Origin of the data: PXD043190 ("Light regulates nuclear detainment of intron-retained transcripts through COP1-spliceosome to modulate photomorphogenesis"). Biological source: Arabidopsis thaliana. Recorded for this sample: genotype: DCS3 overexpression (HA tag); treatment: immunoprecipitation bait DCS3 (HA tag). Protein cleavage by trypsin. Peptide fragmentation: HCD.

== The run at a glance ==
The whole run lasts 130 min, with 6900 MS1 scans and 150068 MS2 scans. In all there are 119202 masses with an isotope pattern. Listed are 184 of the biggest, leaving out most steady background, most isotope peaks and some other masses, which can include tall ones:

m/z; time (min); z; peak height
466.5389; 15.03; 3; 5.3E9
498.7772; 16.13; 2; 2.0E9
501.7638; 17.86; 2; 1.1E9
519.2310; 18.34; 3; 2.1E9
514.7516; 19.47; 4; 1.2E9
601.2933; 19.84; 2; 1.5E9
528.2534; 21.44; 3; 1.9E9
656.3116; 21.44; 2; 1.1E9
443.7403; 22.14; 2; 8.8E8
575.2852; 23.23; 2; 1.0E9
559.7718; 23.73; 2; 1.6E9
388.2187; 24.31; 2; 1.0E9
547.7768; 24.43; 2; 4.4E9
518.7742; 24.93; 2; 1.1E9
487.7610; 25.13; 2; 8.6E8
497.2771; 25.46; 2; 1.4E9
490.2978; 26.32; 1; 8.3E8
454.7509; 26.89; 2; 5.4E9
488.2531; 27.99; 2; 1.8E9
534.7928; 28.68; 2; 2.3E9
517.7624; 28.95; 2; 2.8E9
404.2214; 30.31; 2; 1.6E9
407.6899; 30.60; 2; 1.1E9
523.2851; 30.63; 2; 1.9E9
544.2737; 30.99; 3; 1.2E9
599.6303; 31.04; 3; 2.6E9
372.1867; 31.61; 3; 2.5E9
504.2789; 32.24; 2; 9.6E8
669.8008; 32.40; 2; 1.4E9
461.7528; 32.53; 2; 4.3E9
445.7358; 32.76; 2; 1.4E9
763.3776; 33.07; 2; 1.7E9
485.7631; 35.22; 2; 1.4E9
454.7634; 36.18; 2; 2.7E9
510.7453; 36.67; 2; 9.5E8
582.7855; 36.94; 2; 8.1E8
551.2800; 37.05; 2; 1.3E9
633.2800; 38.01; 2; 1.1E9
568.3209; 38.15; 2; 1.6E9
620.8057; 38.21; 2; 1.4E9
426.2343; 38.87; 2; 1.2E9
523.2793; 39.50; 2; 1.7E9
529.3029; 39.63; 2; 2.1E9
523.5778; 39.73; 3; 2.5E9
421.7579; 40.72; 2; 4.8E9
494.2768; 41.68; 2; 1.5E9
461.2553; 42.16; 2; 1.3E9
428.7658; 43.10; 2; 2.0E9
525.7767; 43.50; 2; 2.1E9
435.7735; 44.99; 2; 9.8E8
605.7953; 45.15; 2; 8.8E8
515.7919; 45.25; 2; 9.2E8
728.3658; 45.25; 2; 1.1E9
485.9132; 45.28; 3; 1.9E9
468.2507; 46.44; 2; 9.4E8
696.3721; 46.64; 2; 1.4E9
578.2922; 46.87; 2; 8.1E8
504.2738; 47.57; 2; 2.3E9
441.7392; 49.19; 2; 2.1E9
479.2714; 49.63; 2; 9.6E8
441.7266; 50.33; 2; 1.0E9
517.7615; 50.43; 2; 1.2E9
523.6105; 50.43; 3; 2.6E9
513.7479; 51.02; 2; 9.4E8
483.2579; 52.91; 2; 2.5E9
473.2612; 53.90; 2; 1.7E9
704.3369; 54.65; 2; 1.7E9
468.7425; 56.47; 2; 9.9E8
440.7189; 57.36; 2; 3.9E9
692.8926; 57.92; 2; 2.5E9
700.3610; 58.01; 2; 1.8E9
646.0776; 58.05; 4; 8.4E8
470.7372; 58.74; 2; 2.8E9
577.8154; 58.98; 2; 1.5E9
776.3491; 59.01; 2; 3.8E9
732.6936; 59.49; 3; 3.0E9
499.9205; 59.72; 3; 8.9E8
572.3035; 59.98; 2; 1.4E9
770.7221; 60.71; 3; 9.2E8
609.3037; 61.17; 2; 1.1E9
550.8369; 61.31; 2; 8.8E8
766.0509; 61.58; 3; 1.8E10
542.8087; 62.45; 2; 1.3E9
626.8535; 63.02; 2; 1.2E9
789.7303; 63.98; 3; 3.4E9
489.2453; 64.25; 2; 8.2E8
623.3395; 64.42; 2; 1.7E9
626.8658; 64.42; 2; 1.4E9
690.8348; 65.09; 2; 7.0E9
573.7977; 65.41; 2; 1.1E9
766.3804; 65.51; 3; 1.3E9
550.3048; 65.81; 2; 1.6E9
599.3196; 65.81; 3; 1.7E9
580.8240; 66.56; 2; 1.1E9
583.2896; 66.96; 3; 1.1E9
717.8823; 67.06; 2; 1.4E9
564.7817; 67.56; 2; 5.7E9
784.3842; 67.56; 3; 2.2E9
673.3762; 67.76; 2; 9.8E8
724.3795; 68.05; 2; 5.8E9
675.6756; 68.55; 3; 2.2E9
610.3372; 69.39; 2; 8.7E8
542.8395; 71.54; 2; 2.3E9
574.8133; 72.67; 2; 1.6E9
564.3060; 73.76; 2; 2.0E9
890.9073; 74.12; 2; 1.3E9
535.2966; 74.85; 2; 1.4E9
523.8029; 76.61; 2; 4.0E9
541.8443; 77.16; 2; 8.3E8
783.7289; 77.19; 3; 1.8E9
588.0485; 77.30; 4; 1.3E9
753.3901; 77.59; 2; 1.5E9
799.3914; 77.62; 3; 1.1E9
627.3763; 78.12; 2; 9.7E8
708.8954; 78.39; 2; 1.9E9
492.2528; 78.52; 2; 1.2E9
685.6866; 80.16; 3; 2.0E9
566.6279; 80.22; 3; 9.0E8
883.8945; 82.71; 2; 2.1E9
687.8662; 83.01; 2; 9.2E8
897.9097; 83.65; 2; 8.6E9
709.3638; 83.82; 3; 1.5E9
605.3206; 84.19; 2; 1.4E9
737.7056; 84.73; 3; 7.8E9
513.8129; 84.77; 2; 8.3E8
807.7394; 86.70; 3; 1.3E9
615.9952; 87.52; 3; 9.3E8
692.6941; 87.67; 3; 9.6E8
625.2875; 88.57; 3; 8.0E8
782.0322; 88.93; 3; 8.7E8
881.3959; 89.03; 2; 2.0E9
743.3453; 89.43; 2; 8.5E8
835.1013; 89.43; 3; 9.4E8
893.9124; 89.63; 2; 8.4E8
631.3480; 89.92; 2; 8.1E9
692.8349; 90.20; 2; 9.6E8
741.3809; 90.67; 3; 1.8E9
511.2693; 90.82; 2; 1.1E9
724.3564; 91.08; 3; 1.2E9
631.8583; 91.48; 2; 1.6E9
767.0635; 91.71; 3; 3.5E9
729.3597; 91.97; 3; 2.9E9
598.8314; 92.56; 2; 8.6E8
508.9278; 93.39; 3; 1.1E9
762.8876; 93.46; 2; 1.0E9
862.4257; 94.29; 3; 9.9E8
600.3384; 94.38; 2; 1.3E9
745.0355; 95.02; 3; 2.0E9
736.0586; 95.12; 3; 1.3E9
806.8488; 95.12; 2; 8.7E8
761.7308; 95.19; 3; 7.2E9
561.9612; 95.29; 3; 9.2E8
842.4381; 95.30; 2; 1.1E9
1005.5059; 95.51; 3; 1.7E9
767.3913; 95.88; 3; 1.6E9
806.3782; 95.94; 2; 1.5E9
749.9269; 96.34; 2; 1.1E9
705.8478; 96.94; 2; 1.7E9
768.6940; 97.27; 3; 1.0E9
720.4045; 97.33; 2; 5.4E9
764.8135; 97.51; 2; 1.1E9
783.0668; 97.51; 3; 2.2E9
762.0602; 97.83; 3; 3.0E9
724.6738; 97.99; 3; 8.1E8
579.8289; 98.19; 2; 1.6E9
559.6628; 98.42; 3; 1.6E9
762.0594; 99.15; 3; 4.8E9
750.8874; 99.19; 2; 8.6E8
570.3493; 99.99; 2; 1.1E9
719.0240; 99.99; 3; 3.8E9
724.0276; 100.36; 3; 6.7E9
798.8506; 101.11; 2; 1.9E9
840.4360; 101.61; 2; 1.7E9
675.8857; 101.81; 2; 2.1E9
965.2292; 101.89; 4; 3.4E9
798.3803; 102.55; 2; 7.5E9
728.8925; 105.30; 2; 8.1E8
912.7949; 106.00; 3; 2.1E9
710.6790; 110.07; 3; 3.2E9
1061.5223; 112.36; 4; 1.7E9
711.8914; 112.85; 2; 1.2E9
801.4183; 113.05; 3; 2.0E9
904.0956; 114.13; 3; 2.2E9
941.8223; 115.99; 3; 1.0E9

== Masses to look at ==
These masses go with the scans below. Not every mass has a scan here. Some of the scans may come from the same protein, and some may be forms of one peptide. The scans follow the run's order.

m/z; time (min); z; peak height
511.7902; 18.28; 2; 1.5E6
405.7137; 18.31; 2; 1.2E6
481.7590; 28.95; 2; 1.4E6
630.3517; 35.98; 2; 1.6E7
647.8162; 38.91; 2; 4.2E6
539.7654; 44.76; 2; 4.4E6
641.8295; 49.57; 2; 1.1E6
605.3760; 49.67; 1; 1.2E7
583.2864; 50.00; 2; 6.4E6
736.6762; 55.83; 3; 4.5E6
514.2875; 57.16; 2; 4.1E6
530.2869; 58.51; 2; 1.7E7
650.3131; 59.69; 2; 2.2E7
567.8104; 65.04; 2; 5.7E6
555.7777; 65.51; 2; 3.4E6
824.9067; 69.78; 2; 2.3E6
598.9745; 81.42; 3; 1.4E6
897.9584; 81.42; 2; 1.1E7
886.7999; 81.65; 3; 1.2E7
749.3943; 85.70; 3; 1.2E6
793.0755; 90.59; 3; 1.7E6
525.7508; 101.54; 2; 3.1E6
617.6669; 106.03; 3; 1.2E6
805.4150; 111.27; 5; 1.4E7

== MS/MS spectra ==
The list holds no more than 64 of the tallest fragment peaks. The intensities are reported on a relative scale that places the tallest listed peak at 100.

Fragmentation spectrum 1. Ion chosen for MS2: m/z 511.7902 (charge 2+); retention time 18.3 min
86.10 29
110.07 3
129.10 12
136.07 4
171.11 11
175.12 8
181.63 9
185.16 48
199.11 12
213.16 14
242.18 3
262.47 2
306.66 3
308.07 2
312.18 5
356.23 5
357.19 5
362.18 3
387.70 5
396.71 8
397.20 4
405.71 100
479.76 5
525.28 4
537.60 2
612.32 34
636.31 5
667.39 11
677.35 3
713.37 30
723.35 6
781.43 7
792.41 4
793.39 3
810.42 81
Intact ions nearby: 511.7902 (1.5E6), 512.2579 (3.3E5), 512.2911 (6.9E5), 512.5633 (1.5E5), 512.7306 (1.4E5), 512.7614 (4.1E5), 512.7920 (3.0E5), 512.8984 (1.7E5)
What each peak is:
ion	m/z
y1 +R	175.12
y2 +H	312.18
y4 +NV	525.28
y5 +S	612.32
y5²⁺	306.66
y6 +T	713.37
y6²⁺	357.19
y7 +P	810.42
y7²⁺	405.71
b2 +IV	213.16
y7-H2O	792.41
y7-NH3	793.39
y7-H2O²⁺	396.71
a2	185.16
internal-PT-CO	171.11
internal-PT	199.11
internal-PTSNVH	636.31
immonium L/I	86.10
immonium H	110.07
Top candidate: IVPTSNVHR
Match confidence: firm, 99%
From: Non-lysosomal glucosylceramidase (C24_LOCUS17486, A0A5S9XRL0)

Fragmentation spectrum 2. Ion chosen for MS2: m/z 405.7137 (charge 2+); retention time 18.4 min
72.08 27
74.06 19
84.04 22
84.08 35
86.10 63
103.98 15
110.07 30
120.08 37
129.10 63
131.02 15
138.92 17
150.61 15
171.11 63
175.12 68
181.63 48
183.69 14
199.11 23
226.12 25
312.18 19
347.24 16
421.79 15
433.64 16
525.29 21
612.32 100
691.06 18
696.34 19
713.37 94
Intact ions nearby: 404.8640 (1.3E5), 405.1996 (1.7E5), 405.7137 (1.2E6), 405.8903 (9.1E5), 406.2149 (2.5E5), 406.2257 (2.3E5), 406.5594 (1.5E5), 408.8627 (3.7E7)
Against scan 1, the neutral mass is about 212.15 Da lighter. The two peak together, so the shorter may have broken off the longer in the ion source. Shared peaks include scan 1's y1, y2, y4, y5 and y6.
What each peak is:
ion	m/z
y1 +R	175.12
y2 +H	312.18
y4 +NV	525.29
y5 +S	612.32
y6 +T	713.37
b2 +PT	199.11
y6-NH3	696.34
a2	171.11
immonium V	72.08
immonium T	74.06
immonium H	110.07
Top candidate: PTSNVHR
Match confidence: firm, 99%
From: Non-lysosomal glucosylceramidase (C24_LOCUS17486, A0A5S9XRL0)

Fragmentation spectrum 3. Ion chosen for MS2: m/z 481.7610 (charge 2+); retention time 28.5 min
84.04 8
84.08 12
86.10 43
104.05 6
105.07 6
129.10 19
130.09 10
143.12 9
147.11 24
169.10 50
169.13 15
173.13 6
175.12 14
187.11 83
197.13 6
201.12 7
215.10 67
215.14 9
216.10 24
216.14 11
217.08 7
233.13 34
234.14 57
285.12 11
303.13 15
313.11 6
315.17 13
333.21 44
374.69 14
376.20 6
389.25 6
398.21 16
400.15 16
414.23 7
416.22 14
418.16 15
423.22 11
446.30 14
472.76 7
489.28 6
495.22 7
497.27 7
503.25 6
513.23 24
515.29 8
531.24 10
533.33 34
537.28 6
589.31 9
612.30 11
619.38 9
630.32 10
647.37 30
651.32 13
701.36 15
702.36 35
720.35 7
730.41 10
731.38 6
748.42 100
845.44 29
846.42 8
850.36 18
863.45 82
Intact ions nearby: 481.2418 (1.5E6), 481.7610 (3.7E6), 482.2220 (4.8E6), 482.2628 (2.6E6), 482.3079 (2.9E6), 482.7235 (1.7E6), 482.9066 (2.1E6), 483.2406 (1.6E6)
What each peak is:
ion	m/z
y1 +K	147.11
y2 +S	234.14
y3 +V	333.21
y4 +L	446.30
y5 +S	533.33
y6 +N	647.37
y7 +T	748.42
y8 +D	863.45
b2 +VD	215.10
y1-H2O	129.10
y1-NH3	130.09
y2-H2O	216.14
y4-NH3²⁺	215.14
y7-H2O	730.41
y8-H2O	845.44
y8-NH3	846.42
y8-H2O²⁺	423.22
b6-H2O	612.30
a2	187.11
prec-H2O²⁺	472.76
internal-SL-CO	173.13
internal-SL	201.12
internal-TN	216.10
internal-DT	217.08
internal-TNS-H2O	285.12
internal-TNS	303.13
internal-NSL	315.17
internal-NSLV	414.23
internal-TNSL	416.22
internal-DTNS	418.16
immonium K-NH3	84.08
immonium L/I	86.10
Top candidate: VDTNSLVSK
Match confidence: firm, 99%
From: Non-lysosomal glucosylceramidase (C24_LOCUS17486, A0A5S9XRL0)

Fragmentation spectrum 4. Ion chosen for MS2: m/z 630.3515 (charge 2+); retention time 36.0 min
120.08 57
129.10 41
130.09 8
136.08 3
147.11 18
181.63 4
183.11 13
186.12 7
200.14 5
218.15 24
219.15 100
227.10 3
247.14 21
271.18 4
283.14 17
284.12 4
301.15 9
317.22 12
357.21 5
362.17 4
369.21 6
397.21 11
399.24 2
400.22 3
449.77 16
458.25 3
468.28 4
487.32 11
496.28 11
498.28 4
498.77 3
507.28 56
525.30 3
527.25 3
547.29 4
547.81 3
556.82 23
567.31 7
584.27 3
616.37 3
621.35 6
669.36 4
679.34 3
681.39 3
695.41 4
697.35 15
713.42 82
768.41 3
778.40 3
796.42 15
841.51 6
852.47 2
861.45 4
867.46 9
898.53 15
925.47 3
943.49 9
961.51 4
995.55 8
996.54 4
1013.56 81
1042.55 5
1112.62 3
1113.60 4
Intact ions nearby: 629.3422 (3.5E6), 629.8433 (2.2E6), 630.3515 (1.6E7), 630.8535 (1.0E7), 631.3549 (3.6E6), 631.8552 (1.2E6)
What each peak is:
ion	m/z
y1 +K	147.11
y2 +A	218.15
y3 +V	317.22
y5 +GI	487.32
y6 +E	616.37
y7 +P	713.42
y7²⁺	357.21
y8 +K	841.51
y9 +G	898.53
y9²⁺	449.77
y10 +N[+0.9840]	1013.56
y10²⁺	507.28
y11 +V	1112.62
y11²⁺	556.82
b2 +FV	247.14
b3 +N[+0.9840]	362.17
b5 +GK	547.29
b9	943.49
b10 +V	1042.55
b11 +A	1113.60
y1-H2O	129.10
y1-NH3	130.09
y2-H2O	200.14
y7-H2O	695.41
y10-H2O	995.55
y10-NH3	996.54
y10-H2O²⁺	498.28
y10-NH3²⁺	498.77
y11-H2O²⁺	547.81
b9-H2O	925.47
a2	219.15
prec-H2O²⁺	621.35
internal-GK	186.12
internal-PE	227.10
internal-PEG	284.12
internal-N[+0.9840]GK	301.15
internal-PEGI	397.21
internal-VN[+0.9840]GK	400.22
internal-PEGIV	496.28
internal-PEGIVA	567.31
immonium F	120.08
Top candidate: FVN[+0.9840]GKPEGIVAK
Match confidence: firm, 99%
From: Photosystem II reaction center PSB28 protein, chloroplastic (PSB28, Q8W0Y8)

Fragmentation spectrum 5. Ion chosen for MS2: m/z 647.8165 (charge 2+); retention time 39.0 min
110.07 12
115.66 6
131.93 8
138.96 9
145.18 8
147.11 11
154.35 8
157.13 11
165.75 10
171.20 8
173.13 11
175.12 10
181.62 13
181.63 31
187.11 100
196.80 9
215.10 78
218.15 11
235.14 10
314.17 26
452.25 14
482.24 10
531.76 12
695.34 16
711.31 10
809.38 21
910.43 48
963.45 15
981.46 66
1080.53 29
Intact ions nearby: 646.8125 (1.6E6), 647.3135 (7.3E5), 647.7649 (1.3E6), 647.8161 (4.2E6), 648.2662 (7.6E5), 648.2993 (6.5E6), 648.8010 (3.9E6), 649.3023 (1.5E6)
What each peak is:
ion	m/z
y1 +K	147.11
y2 +A	218.15
y4 +SF	452.25
y6 +DQ	695.34
y7 +N	809.38
y8 +T	910.43
y9 +A	981.46
y10 +V	1080.53
b2 +DV	215.10
b3 +V	314.17
y9-H2O	963.45
y9-H2O²⁺	482.24
y10-H2O²⁺	531.76
a2	187.11
Top candidate: DVVATNDQSFAK
Match confidence: firm, 99%
From: Non-lysosomal glucosylceramidase (C24_LOCUS17486, A0A5S9XRL0)

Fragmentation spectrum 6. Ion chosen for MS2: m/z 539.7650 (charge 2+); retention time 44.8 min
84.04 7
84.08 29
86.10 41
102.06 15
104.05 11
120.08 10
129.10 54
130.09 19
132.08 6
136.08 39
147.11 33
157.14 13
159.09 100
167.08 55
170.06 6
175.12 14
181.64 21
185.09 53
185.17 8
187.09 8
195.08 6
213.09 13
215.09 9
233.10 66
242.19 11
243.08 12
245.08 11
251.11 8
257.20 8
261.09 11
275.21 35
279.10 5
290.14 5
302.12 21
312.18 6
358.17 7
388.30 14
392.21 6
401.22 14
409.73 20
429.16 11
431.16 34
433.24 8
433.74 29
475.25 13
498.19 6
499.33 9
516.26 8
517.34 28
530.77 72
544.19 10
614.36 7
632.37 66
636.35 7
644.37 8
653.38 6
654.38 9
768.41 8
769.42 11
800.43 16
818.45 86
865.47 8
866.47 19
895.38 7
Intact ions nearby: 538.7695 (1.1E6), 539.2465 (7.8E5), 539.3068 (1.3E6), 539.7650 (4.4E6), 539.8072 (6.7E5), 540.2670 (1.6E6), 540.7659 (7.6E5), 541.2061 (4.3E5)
What each peak is:
ion	m/z
y1 +K	147.11
y2 +K	275.21
y3 +I	388.30
y4 +E	517.34
y5 +D	632.37
y6 +W	818.45
y6²⁺	409.73
y7²⁺ +M	475.25
b2 +EM	261.09
y1-H2O	129.10
y1-NH3	130.09
y2-H2O	257.20
y4-H2O	499.33
y5-H2O	614.36
y6-NH3²⁺	401.22
b2-H2O	243.08
b3-H2O	429.16
a1	102.06
a2	233.10
prec-H2O²⁺	530.77
internal-IK	242.19
internal-DE	245.08
internal-WD	302.12
internal-DEI	358.17
internal-WDE	431.16
immonium E-H2O	84.04
immonium K-NH3	84.08
immonium L/I	86.10
immonium M	104.05
immonium W	159.09
Top candidate: EMWDEIKK
Match confidence: firm, 99%
From: Non-lysosomal glucosylceramidase (C24_LOCUS17486, A0A5S9XRL0)

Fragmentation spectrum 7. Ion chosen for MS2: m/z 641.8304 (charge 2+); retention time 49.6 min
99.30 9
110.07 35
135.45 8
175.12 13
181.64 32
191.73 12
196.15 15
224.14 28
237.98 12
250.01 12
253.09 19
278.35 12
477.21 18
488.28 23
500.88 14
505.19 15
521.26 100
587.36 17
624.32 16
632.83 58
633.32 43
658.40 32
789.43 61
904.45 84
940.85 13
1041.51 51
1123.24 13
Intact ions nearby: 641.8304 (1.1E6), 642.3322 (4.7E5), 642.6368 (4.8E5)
What each peak is:
ion	m/z
y1 +R	175.12
y4 +ALE	488.28
y5 +V	587.36
y6 +A	658.40
y7 +M	789.43
y8 +D	904.45
y9 +H	1041.51
y9²⁺	521.26
b2-H2O	224.14
b4-NH3	477.21
prec-H2O²⁺	632.83
prec-NH3²⁺	633.32
internal-HD	253.09
immonium H	110.07
Top candidate: QLHDMAVALER
Match confidence: firm, 99%
From: hypothetical protein (AT9943_LOCUS22579, A0A7G2FHF4)

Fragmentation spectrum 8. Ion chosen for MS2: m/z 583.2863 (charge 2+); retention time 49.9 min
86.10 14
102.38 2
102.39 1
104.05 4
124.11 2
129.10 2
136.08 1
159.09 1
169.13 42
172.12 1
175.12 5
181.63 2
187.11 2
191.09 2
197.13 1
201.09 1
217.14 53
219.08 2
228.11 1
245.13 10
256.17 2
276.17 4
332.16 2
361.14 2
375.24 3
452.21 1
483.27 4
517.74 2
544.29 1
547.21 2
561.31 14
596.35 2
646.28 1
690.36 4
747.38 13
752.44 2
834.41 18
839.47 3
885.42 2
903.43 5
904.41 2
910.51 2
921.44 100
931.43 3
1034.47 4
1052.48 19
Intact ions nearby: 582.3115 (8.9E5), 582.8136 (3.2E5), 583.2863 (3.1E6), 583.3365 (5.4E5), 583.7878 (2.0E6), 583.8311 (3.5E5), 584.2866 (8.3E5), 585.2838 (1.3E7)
What each peak is:
ion	m/z
y1 +R	175.12
y2 +T	276.17
y3 +V	375.24
y4 +W	561.31
y5 +E	690.36
y6 +G	747.38
y7 +S	834.41
y8 +S	921.44
y9 +M	1052.48
b2 +IM	245.13
b3 +S	332.16
y4-NH3	544.29
y8-H2O	903.43
y8-H2O²⁺	452.21
y9-H2O	1034.47
y9-H2O²⁺	517.74
a2	217.14
internal-MS-CO	191.09
internal-MS	219.08
internal-SSGE	361.14
immonium L/I	86.10
immonium M	104.05
immonium W	159.09
Top candidate: IMSSGEWVTR
Match confidence: firm, 99%
From: Non-lysosomal glucosylceramidase (C24_LOCUS17486, A0A5S9XRL0)

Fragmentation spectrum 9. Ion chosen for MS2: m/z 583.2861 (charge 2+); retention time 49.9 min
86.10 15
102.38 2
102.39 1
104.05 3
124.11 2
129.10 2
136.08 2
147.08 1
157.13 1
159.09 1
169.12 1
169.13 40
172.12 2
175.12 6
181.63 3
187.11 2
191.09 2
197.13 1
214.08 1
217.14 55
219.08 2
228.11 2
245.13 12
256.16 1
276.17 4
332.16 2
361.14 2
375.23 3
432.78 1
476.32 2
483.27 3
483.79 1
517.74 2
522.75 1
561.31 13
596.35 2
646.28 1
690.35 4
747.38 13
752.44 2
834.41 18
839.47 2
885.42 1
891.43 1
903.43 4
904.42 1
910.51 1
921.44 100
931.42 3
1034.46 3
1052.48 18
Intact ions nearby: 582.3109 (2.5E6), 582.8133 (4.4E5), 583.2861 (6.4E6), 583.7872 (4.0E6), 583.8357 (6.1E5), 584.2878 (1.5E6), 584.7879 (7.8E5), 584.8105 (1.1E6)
The same precursor as scan 8 and at about the same time. The peaks in common include that scan's y2, y3, y4, y5, y6, y7, y8 and y9.
What each peak is:
ion	m/z
y1 +R	175.12
y2 +T	276.17
y3 +V	375.23
y4 +W	561.31
y5 +E	690.35
y6 +G	747.38
y7 +S	834.41
y8 +S	921.44
y9 +M	1052.48
b2 +IM	245.13
b3 +S	332.16
y8-H2O	903.43
y8-NH3	904.42
y9-H2O	1034.46
y9-H2O²⁺	517.74
a2	217.14
internal-MS-CO	191.09
internal-MS	219.08
internal-SSGE	361.14
immonium L/I	86.10
immonium M	104.05
immonium W	159.09
Top candidate: IMSSGEWVTR
Match confidence: firm, 99%
From: Non-lysosomal glucosylceramidase (C24_LOCUS17486, A0A5S9XRL0)

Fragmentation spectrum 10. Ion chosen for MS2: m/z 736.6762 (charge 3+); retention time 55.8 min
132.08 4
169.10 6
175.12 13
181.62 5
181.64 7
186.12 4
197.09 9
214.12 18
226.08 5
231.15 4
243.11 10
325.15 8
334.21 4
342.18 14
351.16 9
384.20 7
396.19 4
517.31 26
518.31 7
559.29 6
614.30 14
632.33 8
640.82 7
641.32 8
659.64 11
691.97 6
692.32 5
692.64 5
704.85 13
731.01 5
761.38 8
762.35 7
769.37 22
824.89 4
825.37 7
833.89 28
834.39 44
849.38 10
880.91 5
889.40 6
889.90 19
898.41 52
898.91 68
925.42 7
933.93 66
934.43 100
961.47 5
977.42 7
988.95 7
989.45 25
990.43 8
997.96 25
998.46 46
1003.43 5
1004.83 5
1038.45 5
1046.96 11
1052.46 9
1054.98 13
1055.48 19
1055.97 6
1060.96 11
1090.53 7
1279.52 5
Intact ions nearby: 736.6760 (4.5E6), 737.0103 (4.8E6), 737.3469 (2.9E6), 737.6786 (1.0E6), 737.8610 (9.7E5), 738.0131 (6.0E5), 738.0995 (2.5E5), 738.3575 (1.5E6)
What each peak is:
ion	m/z
y1 +R	175.12
y5	517.31
y6 +D	632.33
y7 +E	761.38
y9 +AE	961.47
y10²⁺ +R	559.29
y11²⁺ +Y	640.82
y12²⁺ +Q	704.85
y13²⁺ +E	769.37
y14²⁺ +E	833.89
y15²⁺ +E	898.41
y16²⁺ +A	933.93
y17²⁺ +Q	997.96
y18²⁺ +N	1054.98
b2 +VN	214.12
b3 +Q	342.18
y14-H2O²⁺	824.89
y14-NH3²⁺	825.37
y15-H2O²⁺	889.40
y15-NH3²⁺	889.90
y16-NH3²⁺	925.42
y17-H2O²⁺	988.95
y17-NH3²⁺	989.45
b2-NH3	197.09
b3-NH3	325.15
b4-NH3	396.19
a2	186.12
prec-NH3³⁺	731.01
internal-NQ	243.11
y11²⁺ 13C	641.32
y14²⁺ 13C	834.39
y15²⁺ 13C	898.91
y16²⁺ 13C	934.43
y17²⁺ 13C	998.46
y18²⁺ 13C	1055.48
Top candidate: VNQAEEEQYRAEEDAASLR
Match confidence: firm, 99%
From: hypothetical protein (AT9943_LOCUS22579, A0A7G2FHF4)

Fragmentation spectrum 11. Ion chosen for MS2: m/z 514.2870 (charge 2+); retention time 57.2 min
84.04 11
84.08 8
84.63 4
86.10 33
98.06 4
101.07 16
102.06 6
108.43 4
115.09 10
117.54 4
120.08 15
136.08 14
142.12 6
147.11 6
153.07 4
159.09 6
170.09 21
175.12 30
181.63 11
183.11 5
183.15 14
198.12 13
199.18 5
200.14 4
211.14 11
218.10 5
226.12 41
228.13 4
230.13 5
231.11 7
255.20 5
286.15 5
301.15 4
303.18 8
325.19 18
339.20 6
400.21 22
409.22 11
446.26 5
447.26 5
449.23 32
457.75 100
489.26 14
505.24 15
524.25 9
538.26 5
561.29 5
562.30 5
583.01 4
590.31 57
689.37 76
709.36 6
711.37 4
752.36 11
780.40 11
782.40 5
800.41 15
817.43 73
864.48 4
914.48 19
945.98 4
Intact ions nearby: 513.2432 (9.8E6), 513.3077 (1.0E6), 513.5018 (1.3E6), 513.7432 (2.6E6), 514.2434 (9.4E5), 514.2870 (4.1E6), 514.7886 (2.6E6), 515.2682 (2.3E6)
What each peak is:
ion	m/z
y1 +R	175.12
y2 +Q	303.18
y3 +W	489.26
y4 +T	590.31
y5 +V	689.37
y6 +Q	817.43
y6²⁺	409.22
y7 +P	914.48
y7²⁺	457.75
b2 +LP	211.14
b3 +Q	339.20
y2-NH3	286.15
y6-NH3	800.41
y6-H2O²⁺	400.21
y7-NH3²⁺	449.23
a2	183.15
internal-PQ-CO	198.12
internal-QV-CO	200.14
internal-PQ	226.12
internal-QV	228.13
internal-PQV	325.19
immonium Q-NH3	84.04
immonium L/I	86.10
immonium Q	101.07
immonium W	159.09
Top candidate: LPQVTWQR
Match confidence: firm, 99%
From: Non-lysosomal glucosylceramidase (C24_LOCUS17486, A0A5S9XRL0)

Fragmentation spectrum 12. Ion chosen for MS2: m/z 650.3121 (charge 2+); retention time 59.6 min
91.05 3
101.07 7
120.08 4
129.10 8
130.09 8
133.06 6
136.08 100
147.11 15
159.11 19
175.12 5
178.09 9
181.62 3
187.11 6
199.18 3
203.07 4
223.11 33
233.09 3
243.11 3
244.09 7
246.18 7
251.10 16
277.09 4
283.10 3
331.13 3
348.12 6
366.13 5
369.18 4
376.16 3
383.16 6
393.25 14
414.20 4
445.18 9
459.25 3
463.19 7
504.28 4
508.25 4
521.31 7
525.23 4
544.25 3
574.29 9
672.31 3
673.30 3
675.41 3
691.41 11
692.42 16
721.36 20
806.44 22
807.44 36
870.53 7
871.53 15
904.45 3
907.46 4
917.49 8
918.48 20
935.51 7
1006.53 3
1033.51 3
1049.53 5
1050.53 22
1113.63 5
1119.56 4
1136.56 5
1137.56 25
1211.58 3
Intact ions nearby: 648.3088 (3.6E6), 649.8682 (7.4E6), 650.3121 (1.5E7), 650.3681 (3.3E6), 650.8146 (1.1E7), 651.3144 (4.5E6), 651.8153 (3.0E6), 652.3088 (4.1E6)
What each peak is:
ion	m/z
y1 +K	147.11
y2 +V	246.18
y3 +F	393.25
y4 +Q	521.31
y6 +GL	691.41
y7 +N[+0.9840]	806.44
y9 +DQ	1049.53
y10 +S	1136.56
b2 +YS	251.10
b3 +D	366.13
y1-H2O	129.10
y1-NH3	130.09
y4-NH3	504.28
b2-H2O	233.09
b3-H2O	348.12
a2	223.11
internal-SD	203.07
internal-DQ	244.09
internal-SDQ	331.13
internal-QN[+0.9840]GL	414.20
immonium Q	101.07
immonium F	120.08
immonium Y	136.08
Top candidate: YSDQN[+0.9840]GLQFVK
Match confidence: firm, 99%
From: Photosystem II reaction center PSB28 protein, chloroplastic (PSB28, Q8W0Y8)

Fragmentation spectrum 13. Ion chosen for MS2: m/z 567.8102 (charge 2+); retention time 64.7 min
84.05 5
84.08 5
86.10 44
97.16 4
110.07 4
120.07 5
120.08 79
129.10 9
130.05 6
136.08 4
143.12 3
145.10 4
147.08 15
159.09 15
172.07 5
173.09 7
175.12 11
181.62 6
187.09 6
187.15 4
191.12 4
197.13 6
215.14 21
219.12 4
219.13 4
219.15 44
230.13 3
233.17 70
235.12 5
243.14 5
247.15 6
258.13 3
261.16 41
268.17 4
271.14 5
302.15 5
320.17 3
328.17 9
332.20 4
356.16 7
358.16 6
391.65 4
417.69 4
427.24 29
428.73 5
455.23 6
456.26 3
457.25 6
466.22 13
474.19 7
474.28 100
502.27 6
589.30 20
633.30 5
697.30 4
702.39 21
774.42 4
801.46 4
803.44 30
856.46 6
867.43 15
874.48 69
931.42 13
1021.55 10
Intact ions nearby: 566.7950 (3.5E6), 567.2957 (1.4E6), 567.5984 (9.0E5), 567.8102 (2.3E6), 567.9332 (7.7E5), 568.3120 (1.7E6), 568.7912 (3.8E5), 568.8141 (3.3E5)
What each peak is:
ion	m/z
y1 +R	175.12
y4 +PTT	474.28
y5 +D	589.30
y6 +L	702.39
y7 +T	803.44
y8 +A	874.48
y9 +F	1021.55
b2 +LF	261.16
b3 +A	332.20
y4-NH3	457.25
y8-H2O	856.46
y9-H2O²⁺	502.27
a2	233.17
internal-AT-CO	145.10
internal-AT	173.09
internal-TL-CO	187.15
internal-FA-CO	191.12
internal-TL-H2O	197.13
internal-TL	215.14
internal-FA	219.12
internal-FAT-H2O	302.15
internal-FAT	320.17
immonium L/I	86.10
immonium F	120.08
Top candidate: LFATLDPTTR
Match confidence: firm, 99%
From: GTP binding protein-like (HFLX, Q9FJM0)

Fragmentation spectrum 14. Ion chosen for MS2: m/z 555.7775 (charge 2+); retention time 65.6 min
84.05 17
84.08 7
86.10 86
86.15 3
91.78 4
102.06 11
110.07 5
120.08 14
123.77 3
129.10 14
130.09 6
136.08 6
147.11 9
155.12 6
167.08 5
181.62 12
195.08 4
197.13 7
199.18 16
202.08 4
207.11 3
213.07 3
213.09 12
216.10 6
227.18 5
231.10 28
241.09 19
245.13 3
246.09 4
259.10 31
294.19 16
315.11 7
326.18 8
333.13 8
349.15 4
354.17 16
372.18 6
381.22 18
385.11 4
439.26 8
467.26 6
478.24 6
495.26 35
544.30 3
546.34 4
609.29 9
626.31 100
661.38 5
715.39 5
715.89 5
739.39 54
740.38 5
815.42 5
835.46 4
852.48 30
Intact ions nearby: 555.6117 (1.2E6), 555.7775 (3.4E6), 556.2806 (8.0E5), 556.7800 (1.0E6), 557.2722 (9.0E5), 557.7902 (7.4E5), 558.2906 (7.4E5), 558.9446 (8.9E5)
What each peak is:
ion	m/z
y1 +K	147.11
y2 +F	294.19
y3 +S	381.22
y4 +N	495.26
y5 +M	626.31
y6 +I	739.39
y7 +L	852.48
b2 +EE	259.10
b3 +L	372.18
y1-H2O	129.10
y1-NH3	130.09
y4-NH3	478.24
b2-H2O	241.09
b3-H2O	354.17
b4-H2O	467.26
a1	102.06
a2	231.10
internal-LI-CO	199.18
internal-NS	202.08
internal-LI	227.18
internal-IM	245.13
internal-MN	246.09
internal-MNS	333.13
internal-NSF	349.15
immonium E-H2O	84.05
immonium K-NH3	84.08
immonium L/I	86.10
immonium F	120.08
Top candidate: EELIMNSFK
Match confidence: firm, 99%
From: Probable pectate lyase 18 (At4g24780, Q9C5M8) (or a close relative)

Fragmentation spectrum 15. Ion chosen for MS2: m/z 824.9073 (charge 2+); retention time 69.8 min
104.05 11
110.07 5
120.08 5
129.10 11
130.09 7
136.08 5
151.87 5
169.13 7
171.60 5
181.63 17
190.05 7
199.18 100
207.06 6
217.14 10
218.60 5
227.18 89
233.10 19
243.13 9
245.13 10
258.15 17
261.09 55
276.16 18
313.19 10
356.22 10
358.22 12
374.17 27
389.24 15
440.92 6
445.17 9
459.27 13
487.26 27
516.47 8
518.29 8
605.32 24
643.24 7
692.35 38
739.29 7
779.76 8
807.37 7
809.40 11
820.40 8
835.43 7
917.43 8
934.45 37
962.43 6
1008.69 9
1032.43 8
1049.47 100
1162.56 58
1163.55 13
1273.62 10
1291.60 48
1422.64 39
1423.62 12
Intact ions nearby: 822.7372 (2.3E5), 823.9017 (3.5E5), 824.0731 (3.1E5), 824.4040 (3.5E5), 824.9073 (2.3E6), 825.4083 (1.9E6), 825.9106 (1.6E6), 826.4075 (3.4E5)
What each peak is:
ion	m/z
y2 +EK	276.16
y3 +I	389.24
y4 +E	518.29
y5 +S	605.32
y6 +S	692.35
y7 +Q	820.40
y8 +N	934.45
y9 +D	1049.47
y10 +I	1162.56
y11 +E	1291.60
y12 +M	1422.64
b2 +LL	227.18
b3 +M	358.22
b4 +E	487.26
y1-H2O	129.10
y1-NH3	130.09
y2-H2O	258.15
y8-NH3	917.43
a2	199.18
a4	459.27
internal-LM-CO	217.14
internal-ME-CO	233.10
internal-EI	243.13
internal-LM	245.13
internal-ME	261.09
internal-LME	374.17
internal-DNQS	445.17
immonium M	104.05
Top candidate: LLMEIDNQSSEIEK
Match confidence: firm, 99%
From: hypothetical protein (AT9943_LOCUS22579, A0A7G2FHF4)

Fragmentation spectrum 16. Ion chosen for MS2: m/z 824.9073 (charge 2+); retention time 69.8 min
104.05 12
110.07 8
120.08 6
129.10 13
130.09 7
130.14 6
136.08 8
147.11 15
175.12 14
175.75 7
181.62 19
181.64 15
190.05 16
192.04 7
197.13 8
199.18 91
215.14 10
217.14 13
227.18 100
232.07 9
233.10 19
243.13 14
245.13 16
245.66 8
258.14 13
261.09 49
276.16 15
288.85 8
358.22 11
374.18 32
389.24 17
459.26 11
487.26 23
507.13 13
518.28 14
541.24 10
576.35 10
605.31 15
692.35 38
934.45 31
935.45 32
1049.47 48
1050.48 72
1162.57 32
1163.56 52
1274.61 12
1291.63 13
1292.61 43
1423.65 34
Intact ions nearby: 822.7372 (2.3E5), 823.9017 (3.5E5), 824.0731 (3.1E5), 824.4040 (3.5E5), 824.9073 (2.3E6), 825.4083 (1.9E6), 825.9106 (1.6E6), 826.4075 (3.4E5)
The same precursor as scan 15 and at about the same time. Shared peaks include that scan's b4, y3, y4, y5, y6, y8, y9 and y10.
What each peak is:
ion	m/z
y1 +K	147.11
y3 +IE	389.24
y4 +E	518.28
y5 +S	605.31
y6 +S	692.35
y8 +NQ	934.45
y9 +D	1049.47
y10 +I	1162.57
b2 +LL	227.18
b3 +M	358.22
b4 +E	487.26
y1-H2O	129.10
y1-NH3	130.09
y2-H2O	258.14
a2	199.18
a4	459.26
internal-EI-CO	215.14
internal-LM-CO	217.14
internal-ME-CO	233.10
internal-EI	243.13
internal-LM	245.13
internal-ME	261.09
internal-LME	374.18
immonium M	104.05
y8 13C	935.45
Top candidate: LLMEIDNQSSEIEK
Match confidence: firm, 99%
From: hypothetical protein (AT9943_LOCUS22579, A0A7G2FHF4)

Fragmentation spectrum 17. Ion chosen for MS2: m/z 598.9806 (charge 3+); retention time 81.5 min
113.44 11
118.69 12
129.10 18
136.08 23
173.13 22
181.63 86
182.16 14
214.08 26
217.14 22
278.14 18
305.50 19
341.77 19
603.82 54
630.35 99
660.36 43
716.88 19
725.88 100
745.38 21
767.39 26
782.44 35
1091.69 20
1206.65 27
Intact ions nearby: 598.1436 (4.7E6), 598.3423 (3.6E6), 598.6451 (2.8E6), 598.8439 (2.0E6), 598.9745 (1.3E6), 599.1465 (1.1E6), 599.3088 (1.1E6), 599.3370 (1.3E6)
What each peak is:
ion	m/z
y6	630.35
y7 +D	745.38
y11	1206.65
y11²⁺	603.82
y12²⁺ +L	660.36
y13²⁺ +M	725.88
y14²⁺ +I	782.44
y1-H2O	129.10
y13-H2O²⁺	716.88
b3-H2O	214.08
immonium Y	136.08
Top candidate: GSSIMLGYLKDPVGTEK
Match confidence: good, 90%
From: Probable acyl-activating enzyme 5, peroxisomal (AAE5, Q9FFE6)

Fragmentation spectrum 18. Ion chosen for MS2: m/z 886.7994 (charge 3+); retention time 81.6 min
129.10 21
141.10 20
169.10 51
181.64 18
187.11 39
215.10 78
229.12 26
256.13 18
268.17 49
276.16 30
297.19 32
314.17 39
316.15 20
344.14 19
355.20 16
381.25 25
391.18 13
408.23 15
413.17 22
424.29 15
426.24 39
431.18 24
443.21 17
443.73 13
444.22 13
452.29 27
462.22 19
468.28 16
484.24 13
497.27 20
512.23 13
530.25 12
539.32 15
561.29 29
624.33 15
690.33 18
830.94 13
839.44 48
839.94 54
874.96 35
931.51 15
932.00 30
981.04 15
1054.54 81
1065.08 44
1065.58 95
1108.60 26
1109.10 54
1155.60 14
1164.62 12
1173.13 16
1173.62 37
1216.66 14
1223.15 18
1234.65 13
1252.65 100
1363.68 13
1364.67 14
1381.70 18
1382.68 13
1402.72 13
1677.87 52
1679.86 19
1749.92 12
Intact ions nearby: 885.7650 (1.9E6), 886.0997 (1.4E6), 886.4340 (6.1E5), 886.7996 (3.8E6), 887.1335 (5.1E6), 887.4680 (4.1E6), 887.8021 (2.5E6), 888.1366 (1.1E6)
What each peak is:
ion	m/z
y2 +EK	276.16
y3 +D	391.18
y4 +A	462.22
y5 +V	561.29
y6 +E	690.33
y8²⁺ +PV	443.73
y10 +PA	1054.54
y11 +T	1155.60
y12 +P	1252.65
y13 +E	1381.70
y16 +PAK	1677.87
y16²⁺	839.44
y17²⁺ +A	874.96
y18²⁺ +L	931.51
y19²⁺ +V	981.04
y21²⁺ +PA	1065.08
y22²⁺ +S	1108.60
y23²⁺ +E	1173.13
b2 +VD	215.10
b3 +V	314.17
b4 +E	443.21
b5 +S	530.25
y1-H2O	129.10
y13-H2O	1363.68
y13-NH3	1364.67
y16-NH3²⁺	830.94
b5-H2O	512.23
a2	187.11
internal-PA-CO	141.10
internal-PA	169.10
internal-VE	229.12
internal-SPA	256.13
internal-PAV	268.17
internal-PAK	297.19
internal-VES	316.15
internal-DVE	344.14
internal-KEP	355.20
internal-PAVL	381.25
internal-PAKE	426.24
internal-DVES	431.18
internal-PAVLA	452.29
internal-PAKEPT	624.33
y16²⁺ 13C	839.94
y18²⁺ 13C	932.00
y21²⁺ 13C	1065.58
y22²⁺ 13C	1109.10
Top candidate: VDVESPAVLAPAKEPTPAPVEVADEK
Match confidence: firm, 99%
From: Remorin (DBP, O80837)

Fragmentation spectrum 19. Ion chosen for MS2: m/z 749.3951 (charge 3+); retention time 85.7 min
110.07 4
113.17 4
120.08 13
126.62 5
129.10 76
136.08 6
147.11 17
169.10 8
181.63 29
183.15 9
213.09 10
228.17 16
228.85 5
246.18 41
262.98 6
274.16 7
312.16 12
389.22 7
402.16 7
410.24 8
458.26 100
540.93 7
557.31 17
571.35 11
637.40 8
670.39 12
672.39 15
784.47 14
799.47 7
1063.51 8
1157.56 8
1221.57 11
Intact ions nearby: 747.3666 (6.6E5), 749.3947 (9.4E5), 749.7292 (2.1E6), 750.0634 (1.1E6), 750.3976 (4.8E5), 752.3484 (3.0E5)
What each peak is:
ion	m/z
y1 +K	147.11
y2 +V	246.18
y4 +PD	458.26
y5 +I	571.35
y6 +T	672.39
y11	1221.57
b2 +VK	228.17
b6	637.40
b7 +F	784.47
y1-H2O	129.10
internal-PA	169.10
internal-PD	213.09
internal-PDV	312.16
internal-LQF	389.22
internal-QGTD	402.16
internal-PALQ	410.24
internal-PALQF	557.31
internal-PALQFI	670.39
immonium F	120.08
Top candidate: VKPALQFIQGTDEM[+15.9949]TIPDVK
Match confidence: firm, 99%
From: Photosystem II reaction center PSB28 protein, chloroplastic (PSB28, Q8W0Y8)

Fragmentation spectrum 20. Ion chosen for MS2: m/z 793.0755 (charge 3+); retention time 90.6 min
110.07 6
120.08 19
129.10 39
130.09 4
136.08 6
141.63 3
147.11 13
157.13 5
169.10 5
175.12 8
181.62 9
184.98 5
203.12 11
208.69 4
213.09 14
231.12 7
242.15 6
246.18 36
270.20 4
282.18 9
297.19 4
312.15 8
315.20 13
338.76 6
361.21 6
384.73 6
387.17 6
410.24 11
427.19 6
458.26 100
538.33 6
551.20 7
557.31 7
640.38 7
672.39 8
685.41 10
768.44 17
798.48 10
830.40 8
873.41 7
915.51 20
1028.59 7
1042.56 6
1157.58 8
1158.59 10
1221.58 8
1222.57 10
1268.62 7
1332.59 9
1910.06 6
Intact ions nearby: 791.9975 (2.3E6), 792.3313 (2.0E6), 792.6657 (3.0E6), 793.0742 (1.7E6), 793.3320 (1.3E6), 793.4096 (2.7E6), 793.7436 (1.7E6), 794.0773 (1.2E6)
Relative to scan 19, this peptide measures about 131.04 Da heavier. The peaks in common include that scan's y1, y2, y4, y6 and y11. Shifted by that mass: scan 19's b6 to 768.44 (b7 here), b7 to 915.51 (b8 here).
What each peak is:
ion	m/z
y1 +K	147.11
y2 +V	246.18
y3 +D	361.21
y4 +P	458.26
y6 +TI	672.39
y11	1221.58
b2 +MV	231.12
b6	640.38
b7 +Q	768.44
b7²⁺	384.73
b8 +F	915.51
b9 +I	1028.59
y1-H2O	129.10
y1-NH3	130.09
y12-NH3	1332.59
a2	203.12
internal-PA	169.10
internal-PD	213.09
internal-LQ	242.15
internal-KPA	297.19
internal-PDV	312.15
internal-PALQ	410.24
internal-PALQF	557.31
immonium F	120.08
y11 13C	1222.57
Top candidate: MVKPALQFIQGTDEM[+15.9949]TIPDVK
Match confidence: firm, 99%
From: Photosystem II reaction center PSB28 protein, chloroplastic (PSB28, Q8W0Y8)

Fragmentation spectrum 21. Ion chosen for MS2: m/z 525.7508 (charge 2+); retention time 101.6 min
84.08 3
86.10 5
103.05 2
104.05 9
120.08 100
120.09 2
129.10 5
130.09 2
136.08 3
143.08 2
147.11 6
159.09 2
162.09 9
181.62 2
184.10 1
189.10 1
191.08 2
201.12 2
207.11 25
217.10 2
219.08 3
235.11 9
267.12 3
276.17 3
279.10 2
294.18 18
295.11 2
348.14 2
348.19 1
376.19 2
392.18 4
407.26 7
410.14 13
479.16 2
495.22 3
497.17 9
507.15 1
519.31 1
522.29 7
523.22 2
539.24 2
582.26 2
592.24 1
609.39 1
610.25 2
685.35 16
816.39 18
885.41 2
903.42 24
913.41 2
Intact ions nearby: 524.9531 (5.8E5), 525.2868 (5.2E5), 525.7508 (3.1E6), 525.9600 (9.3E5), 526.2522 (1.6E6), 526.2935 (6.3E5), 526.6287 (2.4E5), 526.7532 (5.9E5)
What each peak is:
ion	m/z
y1 +K	147.11
y2 +F	294.18
y3 +I	407.26
y4 +D	522.29
y5 +Y	685.35
y6 +M	816.39
y7 +S	903.42
b2 +FS	235.11
y1-H2O	129.10
y1-NH3	130.09
y2-H2O	276.17
y7-H2O	885.41
b2-H2O	217.10
b3-H2O	348.14
a2	207.11
internal-SM-CO	191.08
internal-SM	219.08
internal-MY-CO	267.12
internal-YD	279.10
internal-MY	295.11
internal-DIF	376.19
internal-YDI	392.18
internal-MYD	410.14
internal-SMYD	497.17
internal-MYDI	523.22
immonium K-NH3	84.08
immonium L/I	86.10
immonium M	104.05
immonium F	120.08
immonium Y	136.08
Top candidate: FSMYDIFK
Match confidence: firm, 99%
From: Non-lysosomal glucosylceramidase (C24_LOCUS17486, A0A5S9XRL0)

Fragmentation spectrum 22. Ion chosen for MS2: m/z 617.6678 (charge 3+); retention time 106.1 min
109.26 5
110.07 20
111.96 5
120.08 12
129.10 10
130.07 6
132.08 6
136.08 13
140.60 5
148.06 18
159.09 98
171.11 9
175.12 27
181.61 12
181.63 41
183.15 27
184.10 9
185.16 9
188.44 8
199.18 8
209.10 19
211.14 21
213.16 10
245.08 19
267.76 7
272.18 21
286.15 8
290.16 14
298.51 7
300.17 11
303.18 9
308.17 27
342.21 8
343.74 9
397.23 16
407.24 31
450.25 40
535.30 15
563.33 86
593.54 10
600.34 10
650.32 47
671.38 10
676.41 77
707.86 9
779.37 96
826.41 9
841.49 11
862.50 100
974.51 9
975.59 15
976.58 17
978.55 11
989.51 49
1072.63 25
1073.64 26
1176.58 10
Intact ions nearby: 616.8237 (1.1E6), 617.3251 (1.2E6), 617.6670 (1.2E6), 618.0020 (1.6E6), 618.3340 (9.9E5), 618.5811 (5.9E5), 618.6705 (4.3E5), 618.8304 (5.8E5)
What each peak is:
ion	m/z
y1 +R	175.12
y2 +Q	303.18
y3 +F	450.25
y4 +I	563.33
y5 +I	676.41
y6 +W	862.50
y7 +L	975.59
y8 +P	1072.63
b2 +HA	209.10
b3 +V	308.17
b4 +V	407.24
b5 +Q	535.30
b6 +D	650.32
b7 +E	779.37
b9 +PL	989.51
y2-NH3	286.15
b3-H2O	290.16
internal-AV	171.11
internal-PL-CO	183.15
internal-PL	211.14
internal-DE	245.08
internal-LW-CO	272.18
internal-LW	300.17
internal-PLW	397.23
immonium H	110.07
immonium F	120.08
immonium W	159.09
y7 13C	976.58
y8 13C	1073.64
Top candidate: HAVVQDEPLWIIFQR
Match confidence: firm, 99%
From: Probable pectate lyase 18 (At4g24780, Q9C5M8)

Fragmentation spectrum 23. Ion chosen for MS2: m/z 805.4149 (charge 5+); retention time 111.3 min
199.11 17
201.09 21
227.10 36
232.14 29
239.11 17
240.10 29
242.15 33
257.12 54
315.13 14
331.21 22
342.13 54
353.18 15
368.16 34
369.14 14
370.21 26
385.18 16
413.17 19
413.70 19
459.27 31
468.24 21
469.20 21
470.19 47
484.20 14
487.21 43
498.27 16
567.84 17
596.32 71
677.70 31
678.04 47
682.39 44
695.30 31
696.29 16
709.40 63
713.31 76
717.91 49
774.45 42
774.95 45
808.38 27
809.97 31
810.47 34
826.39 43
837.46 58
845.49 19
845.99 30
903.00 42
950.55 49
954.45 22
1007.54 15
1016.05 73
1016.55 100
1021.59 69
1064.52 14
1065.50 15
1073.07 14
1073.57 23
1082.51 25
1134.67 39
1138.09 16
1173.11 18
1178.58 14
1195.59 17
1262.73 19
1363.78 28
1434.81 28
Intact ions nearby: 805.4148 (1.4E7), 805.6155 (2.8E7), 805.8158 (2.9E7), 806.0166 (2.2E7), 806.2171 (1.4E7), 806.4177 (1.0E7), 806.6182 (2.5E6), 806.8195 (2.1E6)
What each peak is: none made
Top candidate: no reliable match

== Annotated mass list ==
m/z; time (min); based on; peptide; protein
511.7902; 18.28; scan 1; IVPTSNVHR; Non-lysosomal glucosylceramidase (A0A5S9XRL0)
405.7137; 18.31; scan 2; PTSNVHR; Non-lysosomal glucosylceramidase (A0A5S9XRL0)
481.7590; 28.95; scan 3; VDTNSLVSK; Non-lysosomal glucosylceramidase (A0A5S9XRL0)
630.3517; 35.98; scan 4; FVN[+0.9840]GKPEGIVAK; PSB28
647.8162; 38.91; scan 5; DVVATNDQSFAK; Non-lysosomal glucosylceramidase (A0A5S9XRL0)
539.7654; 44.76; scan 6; EMWDEIKK; Non-lysosomal glucosylceramidase (A0A5S9XRL0)
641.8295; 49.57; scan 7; QLHDMAVALER; hypothetical protein (A0A7G2FHF4)
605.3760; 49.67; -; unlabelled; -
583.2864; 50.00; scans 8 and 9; IMSSGEWVTR; Non-lysosomal glucosylceramidase (A0A5S9XRL0)
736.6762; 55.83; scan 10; VNQAEEEQYRAEEDAASLR; hypothetical protein (A0A7G2FHF4)
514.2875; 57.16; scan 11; LPQVTWQR; Non-lysosomal glucosylceramidase (A0A5S9XRL0)
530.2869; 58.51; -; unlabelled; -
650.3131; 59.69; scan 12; YSDQN[+0.9840]GLQFVK; PSB28
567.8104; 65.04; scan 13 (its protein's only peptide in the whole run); LFATLDPTTR; HFLX (rests on one peptide)
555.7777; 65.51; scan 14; EELIMNSFK; At4g24780 (or a close relative)
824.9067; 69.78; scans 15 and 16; LLMEIDNQSSEIEK; hypothetical protein (A0A7G2FHF4)
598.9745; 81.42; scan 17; GSSIMLGYLKDPVGTEK; AAE5
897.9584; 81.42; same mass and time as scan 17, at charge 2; GSSIMLGYLKDPVGTEK; AAE5
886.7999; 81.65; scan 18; VDVESPAVLAPAKEPTPAPVEVADEK; DBP
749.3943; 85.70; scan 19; VKPALQFIQGTDEM[+15.9949]TIPDVK; PSB28
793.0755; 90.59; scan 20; MVKPALQFIQGTDEM[+15.9949]TIPDVK; PSB28
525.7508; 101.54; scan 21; FSMYDIFK; Non-lysosomal glucosylceramidase (A0A5S9XRL0)
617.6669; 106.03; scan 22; HAVVQDEPLWIIFQR; At4g24780
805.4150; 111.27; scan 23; unlabelled; -

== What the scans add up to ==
- Scans 1, 2, 3, 5, 6, 8, 9, 11 and 21: 8 peptides of Non-lysosomal glucosylceramidase (C24_LOCUS17486, A0A5S9XRL0). These scans cover residues 21-28, 70-77, 310-317, 548-557, 601-612, 775-783 and 898-906 of its 922 residues.
- Scans 4, 12, 19 and 20: 4 peptides of Photosystem II reaction center PSB28 protein, chloroplastic (PSB28, Q8W0Y8). These scans cover residues 69-89, 141-152 and 171-181 of its 183 residues.
- Scans 7, 10, 15 and 16: 3 peptides of hypothetical protein (AT9943_LOCUS22579, A0A7G2FHF4). These scans cover residues 145-163, 269-279 and 287-300 of its 1003 residues.
- Scans 14 and 22: 2 peptides of Probable pectate lyase 18 (At4g24780, Q9C5M8). These scans cover residues 119-133 and 141-149 of its 408 residues. 1 of the peptides could also come from a close relative.